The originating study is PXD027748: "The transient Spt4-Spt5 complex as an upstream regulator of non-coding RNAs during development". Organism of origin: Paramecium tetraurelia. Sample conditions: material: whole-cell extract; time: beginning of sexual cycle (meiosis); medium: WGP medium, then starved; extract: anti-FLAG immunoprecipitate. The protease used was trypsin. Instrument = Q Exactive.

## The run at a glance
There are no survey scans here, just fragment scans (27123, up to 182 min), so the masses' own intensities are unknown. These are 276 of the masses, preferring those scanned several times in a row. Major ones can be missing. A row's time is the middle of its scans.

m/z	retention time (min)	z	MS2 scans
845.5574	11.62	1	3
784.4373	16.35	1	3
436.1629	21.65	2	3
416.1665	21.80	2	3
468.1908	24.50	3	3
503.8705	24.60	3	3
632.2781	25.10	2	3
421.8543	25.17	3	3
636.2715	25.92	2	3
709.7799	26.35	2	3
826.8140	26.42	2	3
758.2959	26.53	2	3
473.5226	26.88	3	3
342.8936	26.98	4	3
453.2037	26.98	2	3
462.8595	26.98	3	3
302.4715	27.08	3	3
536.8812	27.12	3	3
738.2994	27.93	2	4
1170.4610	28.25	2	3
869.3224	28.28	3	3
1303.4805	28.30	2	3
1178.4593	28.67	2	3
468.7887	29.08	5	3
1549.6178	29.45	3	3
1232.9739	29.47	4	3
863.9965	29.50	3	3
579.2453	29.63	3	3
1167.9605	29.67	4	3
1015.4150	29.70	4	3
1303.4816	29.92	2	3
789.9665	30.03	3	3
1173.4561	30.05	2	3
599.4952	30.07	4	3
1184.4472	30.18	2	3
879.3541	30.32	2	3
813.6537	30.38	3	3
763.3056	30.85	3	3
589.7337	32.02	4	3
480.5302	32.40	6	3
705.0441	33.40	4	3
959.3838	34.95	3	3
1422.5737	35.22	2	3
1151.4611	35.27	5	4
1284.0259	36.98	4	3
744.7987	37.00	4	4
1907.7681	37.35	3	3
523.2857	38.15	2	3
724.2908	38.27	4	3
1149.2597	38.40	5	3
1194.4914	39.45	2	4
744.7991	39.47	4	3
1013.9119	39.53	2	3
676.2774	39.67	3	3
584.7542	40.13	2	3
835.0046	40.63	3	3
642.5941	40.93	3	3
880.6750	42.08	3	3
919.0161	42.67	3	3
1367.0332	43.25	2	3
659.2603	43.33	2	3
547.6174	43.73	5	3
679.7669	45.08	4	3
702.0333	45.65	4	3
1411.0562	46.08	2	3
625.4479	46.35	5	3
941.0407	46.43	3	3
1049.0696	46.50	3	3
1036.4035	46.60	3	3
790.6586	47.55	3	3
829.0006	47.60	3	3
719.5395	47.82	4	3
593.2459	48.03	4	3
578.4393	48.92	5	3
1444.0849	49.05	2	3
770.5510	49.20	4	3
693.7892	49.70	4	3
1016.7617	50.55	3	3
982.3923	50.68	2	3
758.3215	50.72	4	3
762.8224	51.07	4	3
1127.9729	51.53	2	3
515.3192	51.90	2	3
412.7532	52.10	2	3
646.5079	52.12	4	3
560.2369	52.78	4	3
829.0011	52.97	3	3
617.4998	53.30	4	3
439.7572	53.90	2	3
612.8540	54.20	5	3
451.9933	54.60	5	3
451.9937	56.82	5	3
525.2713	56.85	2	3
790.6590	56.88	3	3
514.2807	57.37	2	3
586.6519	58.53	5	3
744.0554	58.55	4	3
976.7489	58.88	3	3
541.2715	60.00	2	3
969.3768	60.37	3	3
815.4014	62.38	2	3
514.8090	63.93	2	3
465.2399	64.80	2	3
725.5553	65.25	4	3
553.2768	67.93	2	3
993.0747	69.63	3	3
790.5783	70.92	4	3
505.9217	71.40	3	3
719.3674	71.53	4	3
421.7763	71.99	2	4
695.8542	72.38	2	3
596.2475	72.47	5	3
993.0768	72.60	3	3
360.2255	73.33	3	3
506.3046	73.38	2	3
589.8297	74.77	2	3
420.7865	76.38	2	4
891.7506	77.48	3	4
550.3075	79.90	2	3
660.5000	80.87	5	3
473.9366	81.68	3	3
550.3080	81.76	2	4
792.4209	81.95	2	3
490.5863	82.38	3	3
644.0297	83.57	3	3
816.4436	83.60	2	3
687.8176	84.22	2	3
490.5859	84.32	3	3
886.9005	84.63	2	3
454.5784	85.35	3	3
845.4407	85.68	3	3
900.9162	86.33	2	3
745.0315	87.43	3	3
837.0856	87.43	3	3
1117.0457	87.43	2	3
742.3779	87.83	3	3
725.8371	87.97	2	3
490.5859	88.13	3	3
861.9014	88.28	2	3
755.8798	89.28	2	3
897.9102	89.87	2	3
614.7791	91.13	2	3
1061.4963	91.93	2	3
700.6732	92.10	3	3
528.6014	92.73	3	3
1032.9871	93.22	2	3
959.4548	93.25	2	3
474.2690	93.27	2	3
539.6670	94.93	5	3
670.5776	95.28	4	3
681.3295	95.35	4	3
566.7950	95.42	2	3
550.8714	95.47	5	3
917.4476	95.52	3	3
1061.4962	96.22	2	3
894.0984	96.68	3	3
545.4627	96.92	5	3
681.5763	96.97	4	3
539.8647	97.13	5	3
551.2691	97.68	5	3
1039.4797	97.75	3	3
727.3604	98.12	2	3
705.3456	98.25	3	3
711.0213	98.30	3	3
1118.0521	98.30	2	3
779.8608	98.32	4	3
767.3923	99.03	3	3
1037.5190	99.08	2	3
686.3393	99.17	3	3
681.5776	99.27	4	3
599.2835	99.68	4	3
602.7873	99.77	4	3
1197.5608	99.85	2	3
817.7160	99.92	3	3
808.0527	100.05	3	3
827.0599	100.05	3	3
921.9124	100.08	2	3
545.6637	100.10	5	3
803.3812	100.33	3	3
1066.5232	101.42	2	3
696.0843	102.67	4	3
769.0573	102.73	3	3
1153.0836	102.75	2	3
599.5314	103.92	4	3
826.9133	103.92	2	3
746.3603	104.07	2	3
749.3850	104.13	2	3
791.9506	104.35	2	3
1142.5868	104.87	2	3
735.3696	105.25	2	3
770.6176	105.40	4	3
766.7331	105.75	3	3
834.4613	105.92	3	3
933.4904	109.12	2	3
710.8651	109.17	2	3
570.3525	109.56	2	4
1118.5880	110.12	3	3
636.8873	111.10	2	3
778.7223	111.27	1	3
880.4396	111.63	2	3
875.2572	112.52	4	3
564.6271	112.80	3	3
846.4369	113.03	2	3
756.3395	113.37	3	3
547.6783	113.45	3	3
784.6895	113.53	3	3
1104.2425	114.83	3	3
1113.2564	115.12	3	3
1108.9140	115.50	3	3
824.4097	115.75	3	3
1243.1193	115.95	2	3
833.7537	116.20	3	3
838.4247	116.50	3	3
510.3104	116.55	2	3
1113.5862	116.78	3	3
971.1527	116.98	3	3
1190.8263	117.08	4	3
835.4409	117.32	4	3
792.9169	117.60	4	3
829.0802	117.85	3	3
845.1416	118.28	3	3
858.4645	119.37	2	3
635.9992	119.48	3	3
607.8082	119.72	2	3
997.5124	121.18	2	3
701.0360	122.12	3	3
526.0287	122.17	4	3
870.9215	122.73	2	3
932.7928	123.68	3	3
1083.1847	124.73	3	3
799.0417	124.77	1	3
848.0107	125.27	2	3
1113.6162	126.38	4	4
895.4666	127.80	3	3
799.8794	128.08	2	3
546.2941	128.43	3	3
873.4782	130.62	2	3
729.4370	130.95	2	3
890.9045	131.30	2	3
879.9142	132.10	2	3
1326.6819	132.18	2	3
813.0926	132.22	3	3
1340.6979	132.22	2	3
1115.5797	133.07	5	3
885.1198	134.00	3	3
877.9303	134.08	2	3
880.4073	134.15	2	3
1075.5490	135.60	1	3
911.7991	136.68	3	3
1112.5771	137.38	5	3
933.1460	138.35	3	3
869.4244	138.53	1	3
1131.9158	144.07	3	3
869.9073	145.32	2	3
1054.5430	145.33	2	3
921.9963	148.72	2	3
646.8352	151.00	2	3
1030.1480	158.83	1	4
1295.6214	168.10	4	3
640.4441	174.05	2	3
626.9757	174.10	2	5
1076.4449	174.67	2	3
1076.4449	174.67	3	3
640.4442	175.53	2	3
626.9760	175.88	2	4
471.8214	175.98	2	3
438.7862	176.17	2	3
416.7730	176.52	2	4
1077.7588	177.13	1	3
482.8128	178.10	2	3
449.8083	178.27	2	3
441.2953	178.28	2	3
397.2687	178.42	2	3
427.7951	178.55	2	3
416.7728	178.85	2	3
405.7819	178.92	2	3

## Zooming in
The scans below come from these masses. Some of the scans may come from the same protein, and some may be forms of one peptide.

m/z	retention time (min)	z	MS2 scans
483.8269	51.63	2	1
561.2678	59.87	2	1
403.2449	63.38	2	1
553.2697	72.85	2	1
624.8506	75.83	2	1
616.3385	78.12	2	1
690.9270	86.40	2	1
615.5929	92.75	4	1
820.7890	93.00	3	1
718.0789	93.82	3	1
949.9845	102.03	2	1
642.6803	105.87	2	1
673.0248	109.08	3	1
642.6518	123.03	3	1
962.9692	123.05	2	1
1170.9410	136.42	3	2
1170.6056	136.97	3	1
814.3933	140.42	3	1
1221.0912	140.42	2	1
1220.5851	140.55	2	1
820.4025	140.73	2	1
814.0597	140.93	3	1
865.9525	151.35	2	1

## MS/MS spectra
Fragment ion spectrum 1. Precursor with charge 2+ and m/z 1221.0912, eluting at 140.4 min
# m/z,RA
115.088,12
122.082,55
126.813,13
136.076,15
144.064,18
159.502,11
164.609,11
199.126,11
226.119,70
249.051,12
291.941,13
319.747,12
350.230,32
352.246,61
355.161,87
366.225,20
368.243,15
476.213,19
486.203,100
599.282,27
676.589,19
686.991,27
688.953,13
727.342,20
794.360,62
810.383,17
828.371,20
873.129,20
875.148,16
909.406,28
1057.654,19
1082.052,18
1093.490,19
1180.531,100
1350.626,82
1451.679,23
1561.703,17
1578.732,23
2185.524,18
Sequences that fit: {"VYPQEMIQTGISAIDCMNSIAR via the M+1 peak": "60%", "anything else": "40%"}
From: Vacuolar proton pump subunit B (GSPATT00010991001, A0CVK6), if the peptide is right
Peak annotations: Imm-Y = 136.076; b5-H2O = 599.282; y7 = 794.360; y8 = 909.406; y10 = 1093.490; y11 = 1180.531; y13 = 1350.626; y14 = 1451.679; y15-H2O = 1561.703

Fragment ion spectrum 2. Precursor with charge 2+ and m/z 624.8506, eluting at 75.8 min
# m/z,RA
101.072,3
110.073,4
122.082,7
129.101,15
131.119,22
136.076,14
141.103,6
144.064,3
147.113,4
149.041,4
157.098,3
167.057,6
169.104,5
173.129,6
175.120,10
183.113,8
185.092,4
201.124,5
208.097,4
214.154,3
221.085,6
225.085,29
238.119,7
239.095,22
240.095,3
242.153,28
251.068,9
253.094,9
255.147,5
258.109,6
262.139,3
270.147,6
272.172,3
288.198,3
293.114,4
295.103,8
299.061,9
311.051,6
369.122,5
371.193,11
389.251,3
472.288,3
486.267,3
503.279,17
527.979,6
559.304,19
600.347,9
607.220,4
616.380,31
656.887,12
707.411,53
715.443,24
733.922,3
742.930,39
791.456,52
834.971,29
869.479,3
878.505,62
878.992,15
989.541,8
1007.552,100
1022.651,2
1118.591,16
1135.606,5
Sequences that fit: {"IQEYVLNTIR": "99%"}
From: Citrate synthase (GSPATT00000266001, Q6BFX3)
Peak annotations: Imm-Q = 101.072; Imm-Y = 136.076; y1 = 175.120; a2 = 214.154; b2 = 242.153; QE internal = 258.109; y2 = 288.198; EY internal = 293.114; b3 = 371.193; y3 = 389.251; y4-NH3 = 486.267; y9-H2O^2+ = 559.304; y5 = 616.380; y6 = 715.443; y7 = 878.505; y8-H2O = 989.541; y8 = 1007.552; y9-NH3 = 1118.591; y9 = 1135.606

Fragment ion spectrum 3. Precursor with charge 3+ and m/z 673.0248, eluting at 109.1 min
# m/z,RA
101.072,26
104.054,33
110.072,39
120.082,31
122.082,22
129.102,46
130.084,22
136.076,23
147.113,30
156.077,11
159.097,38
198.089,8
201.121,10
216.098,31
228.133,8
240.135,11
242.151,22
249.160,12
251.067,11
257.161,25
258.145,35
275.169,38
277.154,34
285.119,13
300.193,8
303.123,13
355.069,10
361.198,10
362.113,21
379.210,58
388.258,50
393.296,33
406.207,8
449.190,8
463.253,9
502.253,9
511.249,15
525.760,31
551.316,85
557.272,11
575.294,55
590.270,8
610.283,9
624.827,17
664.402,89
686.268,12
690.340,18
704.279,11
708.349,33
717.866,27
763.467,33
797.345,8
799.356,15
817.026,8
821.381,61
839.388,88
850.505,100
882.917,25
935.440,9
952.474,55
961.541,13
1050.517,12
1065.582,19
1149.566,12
Sequences that fit: {"QLHPMTMLSQSVLYLQK": "99%"}
From: Citrate synthase (GSPATT00000266001, Q6BFX3)
Peak annotations: a1 = 101.072; Imm-M = 104.054; Imm-H = 110.072; y1-H2O = 129.102; y1-NH3 = 130.084; Imm-Y = 136.076; y1 = 147.113; SQ-H2O internal = 198.089; LS internal = 201.121; SQ internal = 216.098; b2 = 242.151; LY-CO internal = 249.160; y2-H2O = 257.161; y2-NH3 = 258.145; y2 = 275.169; LY internal = 277.154; SVL internal = 300.193; b3-H2O = 361.198; b3 = 379.210; y3 = 388.258; SVLY internal = 463.253; b9-H2O^2+ = 511.249; y4 = 551.316; b5-NH3 = 590.270; y5 = 664.402; b6-H2O = 690.340; b6 = 708.349; y6 = 763.467; b7-H2O = 821.381; b7 = 839.388; y7 = 850.505; b8-NH3 = 935.440; b8 = 952.474; y8-NH3 = 961.541; y9 = 1065.582; b10-H2O = 1149.566

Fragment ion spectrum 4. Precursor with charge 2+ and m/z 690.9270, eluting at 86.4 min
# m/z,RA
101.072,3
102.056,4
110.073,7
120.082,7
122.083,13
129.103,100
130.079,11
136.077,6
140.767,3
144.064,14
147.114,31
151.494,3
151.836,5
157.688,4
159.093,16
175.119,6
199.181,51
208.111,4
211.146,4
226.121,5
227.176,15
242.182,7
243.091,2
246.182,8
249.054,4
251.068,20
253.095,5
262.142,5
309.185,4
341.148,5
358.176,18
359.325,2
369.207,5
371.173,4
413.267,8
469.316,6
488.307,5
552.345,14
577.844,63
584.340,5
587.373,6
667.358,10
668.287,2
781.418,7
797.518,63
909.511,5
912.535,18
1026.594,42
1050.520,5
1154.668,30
Sequences that fit: {"LIKNDPLVELVK": "99%"}
From: Citrate synthase (GSPATT00000266001, Q6BFX3)
Peak annotations: Imm-E = 102.056; y1-H2O = 129.103; y1 = 147.114; a2 = 199.181; PL internal = 211.146; b2 = 227.176; y2 = 246.182; KND internal = 358.176; b4 = 469.316; y4 = 488.307; PLVEL internal = 552.345; y10^2+ = 577.844; b5 = 584.340; y5 = 587.373; y7 = 797.518; y8 = 912.535; y9 = 1026.594; y10 = 1154.668

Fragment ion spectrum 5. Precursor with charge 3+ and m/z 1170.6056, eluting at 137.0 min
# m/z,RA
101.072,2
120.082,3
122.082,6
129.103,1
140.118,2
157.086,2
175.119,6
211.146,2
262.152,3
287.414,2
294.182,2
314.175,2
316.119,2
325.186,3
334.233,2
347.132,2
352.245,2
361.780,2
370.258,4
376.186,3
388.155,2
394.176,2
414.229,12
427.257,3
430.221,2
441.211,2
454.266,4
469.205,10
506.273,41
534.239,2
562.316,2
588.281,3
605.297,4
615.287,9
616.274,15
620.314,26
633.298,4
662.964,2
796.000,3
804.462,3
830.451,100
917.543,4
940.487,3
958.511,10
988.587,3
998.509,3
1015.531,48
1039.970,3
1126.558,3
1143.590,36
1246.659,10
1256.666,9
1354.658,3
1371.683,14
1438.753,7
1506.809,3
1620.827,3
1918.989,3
Sequences that fit: {"AFNGSGVPIDKGPPVLAEEFLDIQGQPINPFSR": "90%"}
From: Vacuolar proton pump subunit B (GSPATT00010991001, A0CVK6)
Peak annotations: Imm-Q = 101.072; Imm-F = 120.082; y1 = 175.119; PI internal = 211.146; y2 = 262.152; PPV internal = 294.182; PIN internal = 325.186; FLD internal = 376.186; PIDK internal = 454.266; y4 = 506.273; b7-H2O = 615.287; b7-NH3 = 616.274; y5 = 620.314; b7 = 633.298; y7 = 830.451; y8 = 958.511; y9-NH3 = 998.509; y9 = 1015.531; b12-NH3 = 1126.558; b12 = 1143.590; y11 = 1256.666

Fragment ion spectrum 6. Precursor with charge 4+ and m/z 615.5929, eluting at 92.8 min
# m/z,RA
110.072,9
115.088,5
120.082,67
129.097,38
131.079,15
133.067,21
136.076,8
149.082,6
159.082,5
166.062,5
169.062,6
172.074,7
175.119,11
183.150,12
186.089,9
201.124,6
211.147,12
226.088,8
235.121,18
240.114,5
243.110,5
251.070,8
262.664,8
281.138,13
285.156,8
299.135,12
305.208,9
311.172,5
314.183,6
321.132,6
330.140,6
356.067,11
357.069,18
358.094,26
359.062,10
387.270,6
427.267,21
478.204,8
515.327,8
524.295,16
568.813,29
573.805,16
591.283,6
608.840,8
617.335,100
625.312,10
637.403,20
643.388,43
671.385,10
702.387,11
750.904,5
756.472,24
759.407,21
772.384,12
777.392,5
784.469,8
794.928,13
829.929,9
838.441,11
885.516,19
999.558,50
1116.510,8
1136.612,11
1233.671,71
Sequences that fit: {"GQKIPLFSANGLPHNEIGAQIVR": "99%"}
From: Vacuolar proton pump subunit B (GSPATT00010991001, A0CVK6)
Peak annotations: Imm-H = 110.072; Imm-F = 120.082; b3-NH3^2+ = 149.082; b2-NH3 = 169.062; y1 = 175.119; b2 = 186.089; PH internal = 235.121; ANG internal = 243.110; b5^2+ = 262.664; NGL internal = 285.156; b3 = 314.183; SANG internal = 330.140; y3 = 387.270; b4 = 427.267; PHNE internal = 478.204; y4 = 515.327; y10^2+ = 568.813; y11^2+ = 617.335; b6 = 637.403; y6 = 643.388; y13^2+ = 702.387; y14-NH3^2+ = 750.904; y7 = 756.472; y14^2+ = 759.407; b7 = 784.469; y15^2+ = 794.928; y16-NH3^2+ = 829.929; y16^2+ = 838.441; y8 = 885.516; y9 = 999.558; y10 = 1136.612; y11 = 1233.671

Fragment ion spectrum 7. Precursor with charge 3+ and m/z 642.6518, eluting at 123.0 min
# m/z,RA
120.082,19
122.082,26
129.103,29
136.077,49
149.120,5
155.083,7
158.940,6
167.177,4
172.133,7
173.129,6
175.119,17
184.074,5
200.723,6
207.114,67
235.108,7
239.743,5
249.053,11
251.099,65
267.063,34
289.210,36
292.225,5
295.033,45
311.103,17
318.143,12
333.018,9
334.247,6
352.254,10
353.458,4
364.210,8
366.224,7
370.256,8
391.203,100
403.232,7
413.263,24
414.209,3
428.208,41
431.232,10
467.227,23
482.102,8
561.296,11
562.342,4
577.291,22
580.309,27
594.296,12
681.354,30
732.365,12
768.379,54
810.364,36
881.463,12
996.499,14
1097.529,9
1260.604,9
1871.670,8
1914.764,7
Sequences that fit: {"SFPGYLYTDLSTIYER via the M+1 peak": "99%"}
From: Vacuolar proton pump subunit B (GSPATT00010991001, A0CVK6)
Peak annotations: Imm-F = 120.082; Imm-Y = 136.077; y1 = 175.119; a2 = 207.114; b2 = 235.108; PGY internal = 318.143; y3 = 467.227; y4 = 580.309; y5 = 681.354; y6 = 768.379; y7 = 881.463; y8 = 996.499; y9 = 1097.529; y10 = 1260.604

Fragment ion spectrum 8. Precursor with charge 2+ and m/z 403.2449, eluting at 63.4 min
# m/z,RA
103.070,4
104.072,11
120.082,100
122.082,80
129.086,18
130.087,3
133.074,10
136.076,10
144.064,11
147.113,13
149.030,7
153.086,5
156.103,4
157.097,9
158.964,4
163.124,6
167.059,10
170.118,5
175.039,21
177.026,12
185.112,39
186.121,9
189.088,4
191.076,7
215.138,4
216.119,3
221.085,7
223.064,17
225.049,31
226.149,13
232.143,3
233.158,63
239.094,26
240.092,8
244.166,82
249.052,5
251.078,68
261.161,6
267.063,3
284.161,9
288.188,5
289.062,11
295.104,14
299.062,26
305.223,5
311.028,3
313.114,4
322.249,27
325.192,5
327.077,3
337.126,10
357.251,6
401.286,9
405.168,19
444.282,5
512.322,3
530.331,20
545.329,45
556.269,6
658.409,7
Sequences that fit: {"FITSLPK": "99%"}
From: Citrate synthase (GSPATT00000266001, Q6BFX3)
Peak annotations: Imm-F = 120.082; y1-NH3 = 130.087; y1 = 147.113; y2 = 244.166; b2 = 261.161; y3 = 357.251; y4 = 444.282; y5 = 545.329; y6 = 658.409

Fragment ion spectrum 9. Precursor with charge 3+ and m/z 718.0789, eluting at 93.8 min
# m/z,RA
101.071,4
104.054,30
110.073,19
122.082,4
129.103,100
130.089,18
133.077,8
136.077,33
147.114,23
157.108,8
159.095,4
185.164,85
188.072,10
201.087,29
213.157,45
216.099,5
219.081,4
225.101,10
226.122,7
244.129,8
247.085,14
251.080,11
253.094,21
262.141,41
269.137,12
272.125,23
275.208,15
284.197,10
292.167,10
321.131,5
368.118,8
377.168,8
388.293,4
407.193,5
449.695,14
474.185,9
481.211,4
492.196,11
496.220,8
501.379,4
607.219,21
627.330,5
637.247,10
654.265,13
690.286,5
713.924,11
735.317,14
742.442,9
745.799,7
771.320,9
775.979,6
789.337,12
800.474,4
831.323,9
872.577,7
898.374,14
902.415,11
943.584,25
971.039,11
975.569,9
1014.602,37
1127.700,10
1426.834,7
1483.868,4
Sequences that fit: {"VIAEAANGPTTLAAEEILIKK": "99%"}
From: glutamate dehydrogenase [NAD(P)(+)] (GSPATT00030062001, A0BLL2)
Peak annotations: y1-H2O = 129.103; y1 = 147.114; a2 = 185.164; b2 = 213.157; AEA internal = 272.125; y2 = 275.208; b3 = 284.197; y3 = 388.293; y4 = 501.379; y13^2+ = 713.924; y14^2+ = 742.442; y8 = 943.584; y9 = 1014.602; y10 = 1127.700; y13 = 1426.834; y14 = 1483.868

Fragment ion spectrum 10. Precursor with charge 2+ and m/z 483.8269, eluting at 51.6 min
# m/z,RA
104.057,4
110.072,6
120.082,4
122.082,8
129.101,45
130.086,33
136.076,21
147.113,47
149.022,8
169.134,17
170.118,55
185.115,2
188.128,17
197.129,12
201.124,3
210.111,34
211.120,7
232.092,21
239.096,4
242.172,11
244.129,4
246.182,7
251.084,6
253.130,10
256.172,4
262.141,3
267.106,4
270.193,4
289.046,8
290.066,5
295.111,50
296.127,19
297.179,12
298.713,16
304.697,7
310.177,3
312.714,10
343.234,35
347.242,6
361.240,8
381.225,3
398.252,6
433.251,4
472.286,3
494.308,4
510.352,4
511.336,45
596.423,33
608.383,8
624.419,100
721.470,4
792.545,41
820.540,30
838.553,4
Sequences that fit: {"LRQIIPVK": "99%"}
From: Citrate synthase (GSPATT00000266001, Q6BFX3)
Peak annotations: y1-H2O = 129.101; y1-NH3 = 130.086; y1 = 147.113; y2 = 246.182; b4^2+ = 256.172; b2 = 270.193; b5^2+ = 312.714; y3 = 343.234; b6^2+ = 361.240; b3-NH3 = 381.225; b3 = 398.252; b4-NH3 = 494.308; b4 = 511.336; a5 = 596.423; b5 = 624.419; b6 = 721.470; a7 = 792.545; b7 = 820.540

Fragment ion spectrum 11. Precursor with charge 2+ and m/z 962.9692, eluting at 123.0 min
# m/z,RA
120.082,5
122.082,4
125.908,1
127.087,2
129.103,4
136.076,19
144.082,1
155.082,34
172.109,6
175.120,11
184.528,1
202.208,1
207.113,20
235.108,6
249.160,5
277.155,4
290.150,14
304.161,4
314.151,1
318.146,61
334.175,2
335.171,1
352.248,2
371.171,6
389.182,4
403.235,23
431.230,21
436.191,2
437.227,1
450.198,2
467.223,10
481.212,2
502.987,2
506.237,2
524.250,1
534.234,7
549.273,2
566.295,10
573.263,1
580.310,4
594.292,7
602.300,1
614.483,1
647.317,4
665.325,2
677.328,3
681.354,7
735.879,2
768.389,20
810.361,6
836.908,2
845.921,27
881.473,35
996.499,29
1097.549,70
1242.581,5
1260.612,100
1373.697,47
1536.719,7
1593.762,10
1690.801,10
Sequences that fit: {"SFPGYLYTDLSTIYER": "99%"}
From: Vacuolar proton pump subunit B (GSPATT00010991001, A0CVK6)
Peak annotations: Imm-F = 120.082; PG-CO internal = 127.087; Imm-Y = 136.076; PG internal = 155.082; y1 = 175.120; a2 = 207.113; b2 = 235.108; YL-CO internal = 249.160; YL internal = 277.155; y2 = 304.161; b3-H2O = 314.151; PGY internal = 318.146; GYL internal = 334.175; b4-H2O = 371.171; b4 = 389.182; PGYL internal = 431.230; y3-NH3 = 450.198; y3 = 467.223; b5-H2O = 534.234; y9^2+ = 549.273; y4 = 580.310; PGYLY internal = 594.292; b6-H2O = 647.317; b6 = 665.325; y5 = 681.354; y6 = 768.389; y14-H2O^2+ = 836.908; y14^2+ = 845.921; y7 = 881.473; y8 = 996.499; y9 = 1097.549; y10 = 1260.612; y11 = 1373.697; y13 = 1593.762

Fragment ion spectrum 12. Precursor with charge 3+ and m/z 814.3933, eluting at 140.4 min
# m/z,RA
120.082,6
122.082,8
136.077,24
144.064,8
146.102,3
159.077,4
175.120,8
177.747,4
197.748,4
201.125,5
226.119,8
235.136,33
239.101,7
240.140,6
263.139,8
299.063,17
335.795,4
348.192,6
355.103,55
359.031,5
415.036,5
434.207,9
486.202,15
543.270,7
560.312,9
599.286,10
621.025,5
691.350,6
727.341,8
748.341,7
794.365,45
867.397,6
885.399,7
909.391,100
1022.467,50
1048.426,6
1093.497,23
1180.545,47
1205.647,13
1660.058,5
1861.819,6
Sequences that fit: {"VYPQEMIQTGISAIDCMNSIAR via the M+1 peak": "90%"}
From: Vacuolar proton pump subunit B (GSPATT00010991001, A0CVK6)
Peak annotations: Imm-Y = 136.077; TG internal = 159.077; y1 = 175.120; IS internal = 201.125; PQ internal = 226.119; b2 = 263.139; PQEM internal = 486.202; y5 = 560.312; b5-H2O = 599.286; y6 = 691.350; PQEMIQ internal = 727.341; b6 = 748.341; y7 = 794.365; y8 = 909.391; y9 = 1022.467; y10 = 1093.497; y11 = 1180.545

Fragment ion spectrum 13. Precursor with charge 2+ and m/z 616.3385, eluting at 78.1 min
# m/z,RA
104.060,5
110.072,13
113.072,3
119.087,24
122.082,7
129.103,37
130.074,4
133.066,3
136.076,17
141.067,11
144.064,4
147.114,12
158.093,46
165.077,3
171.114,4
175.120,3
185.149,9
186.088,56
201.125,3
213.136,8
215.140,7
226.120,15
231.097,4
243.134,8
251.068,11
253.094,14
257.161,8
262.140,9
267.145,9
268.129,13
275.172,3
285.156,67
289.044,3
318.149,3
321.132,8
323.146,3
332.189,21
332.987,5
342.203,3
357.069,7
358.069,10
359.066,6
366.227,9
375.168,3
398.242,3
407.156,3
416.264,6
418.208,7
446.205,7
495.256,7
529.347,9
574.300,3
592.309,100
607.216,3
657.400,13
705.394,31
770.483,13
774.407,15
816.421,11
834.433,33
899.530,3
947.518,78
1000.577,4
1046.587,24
Sequences that fit: {"NAVLELPYGGAK": "99%"}
From: glutamate dehydrogenase [NAD(P)(+)] (GSPATT00030062001, A0BLL2)
Peak annotations: y1-H2O = 129.103; Imm-Y = 136.076; y1 = 147.114; a2 = 158.093; AV internal = 171.114; b2 = 186.088; y2-NH3 = 201.125; LE-CO internal = 215.140; LE internal = 243.134; a3 = 257.161; b3-H2O = 267.145; b3-NH3 = 268.129; y3 = 275.172; b3 = 285.156; y4 = 332.189; VLE internal = 342.203; PYGG internal = 375.168; b4 = 398.242; PYGGA internal = 446.205; y5 = 495.256; y6 = 592.309; y7 = 705.394; y8-H2O = 816.421; y8 = 834.433; y9 = 947.518; y10 = 1046.587

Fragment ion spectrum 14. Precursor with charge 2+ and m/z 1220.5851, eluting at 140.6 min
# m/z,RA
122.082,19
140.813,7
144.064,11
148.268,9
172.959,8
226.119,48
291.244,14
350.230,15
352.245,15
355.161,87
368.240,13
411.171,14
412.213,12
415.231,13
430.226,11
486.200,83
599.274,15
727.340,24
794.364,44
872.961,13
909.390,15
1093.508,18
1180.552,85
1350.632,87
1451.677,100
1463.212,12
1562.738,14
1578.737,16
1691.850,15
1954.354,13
Sequences that fit: {"VYPQEMIQTGISAIDCMNSIAR": "90%"}
From: Vacuolar proton pump subunit B (GSPATT00010991001, A0CVK6)
Peak annotations: PQ internal = 226.119; PQE internal = 355.161; PQEM internal = 486.200; b5-H2O = 599.274; PQEMIQ internal = 727.340; y7 = 794.364; y8 = 909.390; y10 = 1093.508; y11 = 1180.552; y13 = 1350.632; y14 = 1451.677; y15-NH3 = 1562.738

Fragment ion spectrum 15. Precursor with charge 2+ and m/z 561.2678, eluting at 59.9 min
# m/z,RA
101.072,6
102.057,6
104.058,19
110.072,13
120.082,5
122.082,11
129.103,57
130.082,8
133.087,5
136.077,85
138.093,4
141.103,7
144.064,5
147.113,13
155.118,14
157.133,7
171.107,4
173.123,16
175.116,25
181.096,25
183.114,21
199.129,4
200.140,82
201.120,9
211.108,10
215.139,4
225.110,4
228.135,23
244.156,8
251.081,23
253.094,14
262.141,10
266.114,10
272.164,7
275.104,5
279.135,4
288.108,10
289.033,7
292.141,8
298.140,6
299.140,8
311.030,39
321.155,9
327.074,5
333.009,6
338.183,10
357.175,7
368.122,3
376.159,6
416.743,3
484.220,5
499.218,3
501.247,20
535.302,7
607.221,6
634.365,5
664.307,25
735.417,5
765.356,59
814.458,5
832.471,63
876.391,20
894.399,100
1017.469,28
Sequences that fit: {"NLETYYYR": "99%"}
From: Vacuolar proton pump subunit B (GSPATT00010991001, A0CVK6)
Peak annotations: Imm-Y = 136.077; y1 = 175.116; a2 = 200.140; b2-NH3 = 211.108; b2 = 228.135; y2-NH3 = 321.155; y2 = 338.183; b3 = 357.175; y3-NH3 = 484.220; y3 = 501.247; y4 = 664.307; y5 = 765.356; y6-H2O = 876.391; y6 = 894.399

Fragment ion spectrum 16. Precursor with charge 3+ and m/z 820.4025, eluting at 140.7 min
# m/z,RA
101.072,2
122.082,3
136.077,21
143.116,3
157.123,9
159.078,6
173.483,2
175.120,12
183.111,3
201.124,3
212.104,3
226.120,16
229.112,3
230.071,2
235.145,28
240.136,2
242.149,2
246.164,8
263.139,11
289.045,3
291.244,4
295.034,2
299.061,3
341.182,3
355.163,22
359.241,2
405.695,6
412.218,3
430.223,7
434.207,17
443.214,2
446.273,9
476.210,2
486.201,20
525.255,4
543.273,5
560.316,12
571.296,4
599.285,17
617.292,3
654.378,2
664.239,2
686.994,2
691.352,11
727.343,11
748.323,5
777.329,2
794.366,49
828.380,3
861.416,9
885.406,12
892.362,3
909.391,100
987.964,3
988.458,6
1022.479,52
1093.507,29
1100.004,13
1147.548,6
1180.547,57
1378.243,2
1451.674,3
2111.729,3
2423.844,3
Sequences that fit: {"VYPQEM[Oxidation]IQTGISAIDCMNSIAR via the M+3 peak": "90%"}
From: Vacuolar proton pump subunit B (GSPATT00010991001, A0CVK6)
Peak annotations: Imm-Q = 101.072; Imm-Y = 136.077; TG internal = 159.078; y1 = 175.120; IS internal = 201.124; PQ internal = 226.120; a2 = 235.145; IQ internal = 242.149; b2 = 263.139; PQE internal = 355.163; y3 = 359.241; y4 = 446.273; y5 = 560.316; b5-H2O = 599.285; b5 = 617.292; y6 = 691.352; y7-NH3 = 777.329; y7 = 794.366; y8-NH3 = 892.362; y8 = 909.391; b8-NH3 = 988.458; y9 = 1022.479; y10 = 1093.507; y11 = 1180.547

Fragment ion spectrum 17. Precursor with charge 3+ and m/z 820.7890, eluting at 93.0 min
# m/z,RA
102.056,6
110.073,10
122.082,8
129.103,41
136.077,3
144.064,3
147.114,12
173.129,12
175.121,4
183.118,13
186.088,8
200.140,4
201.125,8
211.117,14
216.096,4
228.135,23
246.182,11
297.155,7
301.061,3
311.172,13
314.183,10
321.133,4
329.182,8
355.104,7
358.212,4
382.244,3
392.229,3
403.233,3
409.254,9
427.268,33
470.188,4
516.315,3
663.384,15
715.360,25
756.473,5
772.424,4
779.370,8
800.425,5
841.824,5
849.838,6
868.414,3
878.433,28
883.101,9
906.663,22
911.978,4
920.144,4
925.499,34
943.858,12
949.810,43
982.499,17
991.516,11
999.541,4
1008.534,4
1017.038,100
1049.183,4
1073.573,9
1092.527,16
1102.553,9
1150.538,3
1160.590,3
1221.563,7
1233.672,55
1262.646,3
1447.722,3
Sequences that fit: {"GQKIPLFSANGLPHNEIGAQIVR via the M+1 peak": "90%"}
From: Vacuolar proton pump subunit B (GSPATT00010991001, A0CVK6)
Peak annotations: Imm-E = 102.056; Imm-H = 110.073; y1 = 175.121; b2 = 186.088; b3-NH3 = 297.155; b3 = 314.183; PLF internal = 358.212; b4-H2O = 409.254; b4 = 427.268; y7 = 756.473; y17^2+ = 911.978; b9-NH3 = 925.499; y9 = 999.541; y19-NH3^2+ = 1008.534; y19^2+ = 1017.038; y20^2+ = 1073.573; y11 = 1233.672

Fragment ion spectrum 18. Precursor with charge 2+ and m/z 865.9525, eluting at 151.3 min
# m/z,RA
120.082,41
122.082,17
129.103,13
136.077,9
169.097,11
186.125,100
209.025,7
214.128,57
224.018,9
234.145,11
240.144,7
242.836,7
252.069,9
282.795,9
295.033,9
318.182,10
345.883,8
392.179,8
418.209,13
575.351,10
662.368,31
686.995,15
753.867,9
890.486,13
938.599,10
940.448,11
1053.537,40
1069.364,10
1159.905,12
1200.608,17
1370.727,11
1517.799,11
Sequences that fit: {"NVFGLFYDISLLDSK": "99%"}
From: Citrate synthase (GSPATT00000266001, Q6BFX3)
Peak annotations: Imm-F = 120.082; y1-H2O = 129.103; Imm-Y = 136.077; a2 = 186.125; y2 = 234.145; FGL internal = 318.182; b4 = 418.209; y5 = 575.351; y6 = 662.368; y8 = 890.486; y9 = 1053.537; y10 = 1200.608; y12 = 1370.727; y13 = 1517.799

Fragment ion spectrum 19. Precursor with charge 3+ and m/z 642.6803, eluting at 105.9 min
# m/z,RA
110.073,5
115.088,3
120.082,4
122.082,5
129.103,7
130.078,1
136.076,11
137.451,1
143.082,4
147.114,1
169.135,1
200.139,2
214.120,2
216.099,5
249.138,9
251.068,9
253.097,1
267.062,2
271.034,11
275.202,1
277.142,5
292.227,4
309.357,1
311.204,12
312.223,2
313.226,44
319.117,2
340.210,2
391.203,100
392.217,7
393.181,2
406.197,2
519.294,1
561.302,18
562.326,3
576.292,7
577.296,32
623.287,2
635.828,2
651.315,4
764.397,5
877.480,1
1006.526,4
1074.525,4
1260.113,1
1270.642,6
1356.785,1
Sequences that fit: {"AAALTNIPVDMLNYYKK via the M+1 peak": "65%", "anything else": "35%"}
From: glutamate dehydrogenase [NAD(P)(+)] (GSPATT00030062001, A0BLL2), if the peptide is right
Peak annotations: a2 = 115.088; y1-H2O = 129.103; Imm-Y = 136.076; b2 = 143.082; y1 = 147.114; b3 = 214.120; y10^2+ = 635.828; y8 = 1074.525; y10 = 1270.642

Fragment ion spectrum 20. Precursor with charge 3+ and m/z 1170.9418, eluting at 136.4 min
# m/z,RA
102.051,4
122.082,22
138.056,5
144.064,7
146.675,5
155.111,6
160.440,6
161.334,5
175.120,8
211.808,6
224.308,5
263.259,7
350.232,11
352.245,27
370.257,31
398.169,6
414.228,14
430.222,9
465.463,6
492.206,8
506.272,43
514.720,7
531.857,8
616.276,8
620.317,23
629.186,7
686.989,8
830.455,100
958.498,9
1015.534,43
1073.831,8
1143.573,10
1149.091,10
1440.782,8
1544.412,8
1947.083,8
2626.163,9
Sequences that fit: {"AFNGSGVPIDKGPPVLAEEFLDIQGQPINPFSR via the M+1 peak": "60%", "anything else": "40%"}
From: Vacuolar proton pump subunit B (GSPATT00010991001, A0CVK6), if the peptide is right
Peak annotations: y1 = 175.120; y4 = 506.272; b7-NH3 = 616.276; y5 = 620.317; y7 = 830.455; y9 = 1015.534; b12 = 1143.573

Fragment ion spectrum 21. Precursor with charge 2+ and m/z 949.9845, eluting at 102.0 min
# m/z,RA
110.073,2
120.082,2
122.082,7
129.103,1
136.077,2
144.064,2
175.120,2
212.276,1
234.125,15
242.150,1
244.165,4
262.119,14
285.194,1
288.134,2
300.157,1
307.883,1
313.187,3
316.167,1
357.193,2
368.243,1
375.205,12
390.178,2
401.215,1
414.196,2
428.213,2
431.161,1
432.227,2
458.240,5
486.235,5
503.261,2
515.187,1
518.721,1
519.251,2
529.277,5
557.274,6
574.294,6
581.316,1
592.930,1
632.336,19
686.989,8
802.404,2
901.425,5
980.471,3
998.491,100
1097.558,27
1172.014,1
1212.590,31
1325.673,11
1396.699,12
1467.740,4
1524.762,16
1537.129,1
Sequences that fit: {"NFIGAAIDVPGPDLGTGER": "99%"}
From: glutamate dehydrogenase [NAD(P)(+)] (GSPATT00030062001, A0BLL2)
Peak annotations: Imm-F = 120.082; y1 = 175.120; a2 = 234.125; IGA internal = 242.150; b2 = 262.119; AID internal = 300.157; IGAA internal = 313.187; b3-H2O = 357.193; b3 = 375.205; b4 = 432.227; b5-NH3 = 486.235; b5 = 503.261; y5 = 519.251; b6-NH3 = 557.274; b6 = 574.294; y6 = 632.336; b8 = 802.404; y9 = 901.425; y10-H2O = 980.471; y10 = 998.491; y11 = 1097.558; y12 = 1212.590; y13 = 1325.673; y14 = 1396.699; y15 = 1467.740; y16 = 1524.762

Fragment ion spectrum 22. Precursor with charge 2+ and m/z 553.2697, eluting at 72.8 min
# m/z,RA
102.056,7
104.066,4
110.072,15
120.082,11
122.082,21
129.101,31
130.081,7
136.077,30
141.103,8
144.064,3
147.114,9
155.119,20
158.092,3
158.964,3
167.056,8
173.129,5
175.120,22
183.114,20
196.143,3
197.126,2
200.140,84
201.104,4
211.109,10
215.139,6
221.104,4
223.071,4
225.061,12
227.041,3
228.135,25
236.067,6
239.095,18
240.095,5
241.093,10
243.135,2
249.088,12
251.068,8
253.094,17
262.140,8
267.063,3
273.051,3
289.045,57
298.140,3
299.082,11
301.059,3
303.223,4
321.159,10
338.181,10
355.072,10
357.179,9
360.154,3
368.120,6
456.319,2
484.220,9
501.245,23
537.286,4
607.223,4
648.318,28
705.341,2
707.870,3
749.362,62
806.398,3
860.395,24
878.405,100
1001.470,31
Sequences that fit: {"NLETFYYR": "99%"}
From: a variant or close relative of Vacuolar proton pump subunit B (GSPATT00010991001, A0CVK6)
Peak annotations: Imm-E = 102.056; Imm-F = 120.082; Imm-Y = 136.077; y1-NH3 = 158.092; y1 = 175.120; a2 = 200.140; b2-NH3 = 211.109; LE-CO internal = 215.139; b2 = 228.135; LE internal = 243.135; y2-NH3 = 321.159; y2 = 338.181; b3 = 357.179; y3-NH3 = 484.220; y3 = 501.245; y4 = 648.318; y5 = 749.362; y6-H2O = 860.395; y6 = 878.405

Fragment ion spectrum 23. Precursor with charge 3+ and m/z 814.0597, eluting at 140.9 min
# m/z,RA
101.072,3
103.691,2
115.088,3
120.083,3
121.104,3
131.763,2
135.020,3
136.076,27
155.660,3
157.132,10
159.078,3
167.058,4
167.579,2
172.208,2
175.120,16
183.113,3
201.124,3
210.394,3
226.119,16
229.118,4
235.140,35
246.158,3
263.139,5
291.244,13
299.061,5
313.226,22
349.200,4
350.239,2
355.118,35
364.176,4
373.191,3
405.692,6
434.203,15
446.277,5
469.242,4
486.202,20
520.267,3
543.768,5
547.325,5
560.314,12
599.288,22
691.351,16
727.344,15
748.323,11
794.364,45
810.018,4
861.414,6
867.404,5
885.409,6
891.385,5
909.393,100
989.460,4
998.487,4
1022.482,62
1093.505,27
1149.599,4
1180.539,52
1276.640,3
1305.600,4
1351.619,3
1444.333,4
Same neutral mass as scan 14, in a different charge state and at about the same time. Recurring here: scan 14's y7, y8, y10 and y11.
Sequences that fit: {"VYPQEMIQTGISAIDCMNSIAR": "99%"}
From: Vacuolar proton pump subunit B (GSPATT00010991001, A0CVK6)
Peak annotations: Imm-Y = 136.076; TG internal = 159.078; y1 = 175.120; IS-H2O internal = 183.113; IS internal = 201.124; PQ internal = 226.119; ID internal = 229.118; a2 = 235.140; y2 = 246.158; b2 = 263.139; MIQ internal = 373.191; y4 = 446.277; PQEM internal = 486.202; y5 = 560.314; b5-H2O = 599.288; y6 = 691.351; PQEMIQ internal = 727.344; b6 = 748.323; y7 = 794.364; b7 = 861.414; y8-H2O = 891.385; y8 = 909.393; b8 = 989.460; y9 = 1022.482; y10 = 1093.505; y11 = 1180.539

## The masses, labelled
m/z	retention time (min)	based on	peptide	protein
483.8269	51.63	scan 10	LRQIIPVK	Citrate synthase (Q6BFX3)
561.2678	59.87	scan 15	NLETYYYR	Vacuolar proton pump subunit B (A0CVK6)
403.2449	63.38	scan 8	FITSLPK	Citrate synthase (Q6BFX3)
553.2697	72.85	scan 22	NLETFYYR	a variant or close relative of Vacuolar proton pump subunit B (A0CVK6)
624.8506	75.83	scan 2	IQEYVLNTIR	Citrate synthase (Q6BFX3)
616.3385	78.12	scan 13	NAVLELPYGGAK	glutamate dehydrogenase [NAD(P)(+)] (A0BLL2)
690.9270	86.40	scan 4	LIKNDPLVELVK	Citrate synthase (Q6BFX3)
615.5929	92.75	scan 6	GQKIPLFSANGLPHNEIGAQIVR	Vacuolar proton pump subunit B (A0CVK6)
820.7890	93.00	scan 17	GQKIPLFSANGLPHNEIGAQIVR via the M+1 peak	Vacuolar proton pump subunit B (A0CVK6)
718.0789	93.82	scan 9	VIAEAANGPTTLAAEEILIKK	glutamate dehydrogenase [NAD(P)(+)] (A0BLL2)
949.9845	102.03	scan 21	NFIGAAIDVPGPDLGTGER	glutamate dehydrogenase [NAD(P)(+)] (A0BLL2)
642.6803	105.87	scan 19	AAALTNIPVDMLNYYKK via the M+1 peak (uncertain)	glutamate dehydrogenase [NAD(P)(+)] (A0BLL2), if the peptide is right
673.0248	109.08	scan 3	QLHPMTMLSQSVLYLQK	Citrate synthase (Q6BFX3)
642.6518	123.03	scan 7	SFPGYLYTDLSTIYER via the M+1 peak	Vacuolar proton pump subunit B (A0CVK6)
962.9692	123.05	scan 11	SFPGYLYTDLSTIYER	Vacuolar proton pump subunit B (A0CVK6)
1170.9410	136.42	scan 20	AFNGSGVPIDKGPPVLAEEFLDIQGQPINPFSR via the M+1 peak (uncertain)	Vacuolar proton pump subunit B (A0CVK6), if the peptide is right
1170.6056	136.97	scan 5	AFNGSGVPIDKGPPVLAEEFLDIQGQPINPFSR	Vacuolar proton pump subunit B (A0CVK6)
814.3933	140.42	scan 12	VYPQEMIQTGISAIDCMNSIAR via the M+1 peak	Vacuolar proton pump subunit B (A0CVK6)
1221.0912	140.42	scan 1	VYPQEMIQTGISAIDCMNSIAR via the M+1 peak (uncertain)	Vacuolar proton pump subunit B (A0CVK6), if the peptide is right
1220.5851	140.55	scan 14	VYPQEMIQTGISAIDCMNSIAR	Vacuolar proton pump subunit B (A0CVK6)
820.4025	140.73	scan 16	VYPQEM[Oxidation]IQTGISAIDCMNSIAR via the M+3 peak	Vacuolar proton pump subunit B (A0CVK6)
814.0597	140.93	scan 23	VYPQEMIQTGISAIDCMNSIAR	Vacuolar proton pump subunit B (A0CVK6)
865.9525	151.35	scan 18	NVFGLFYDISLLDSK	Citrate synthase (Q6BFX3)

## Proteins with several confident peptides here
- Scans 2, 3, 4, 8, 10 and 18: 6 peptides of Citrate synthase (GSPATT00000266001, Q6BFX3). These scans cover residues 24-31, 61-75, 141-164, 315-324 and 354-365 of its 455 residues.
- Scans 5, 6, 7, 11, 12, 14, 15, 16, 17, 22 and 23: 6 peptides of Vacuolar proton pump subunit B (GSPATT00010991001, A0CVK6) or of its close relatives. Scans 1 and 20 may belong here too.
- Scans 9, 13 and 21: 3 peptides of glutamate dehydrogenase [NAD(P)(+)] (GSPATT00030062001, A0BLL2). These scans cover residues 119-130, 160-178 and 349-369 of its 566 residues. Scan 19 may belong here too.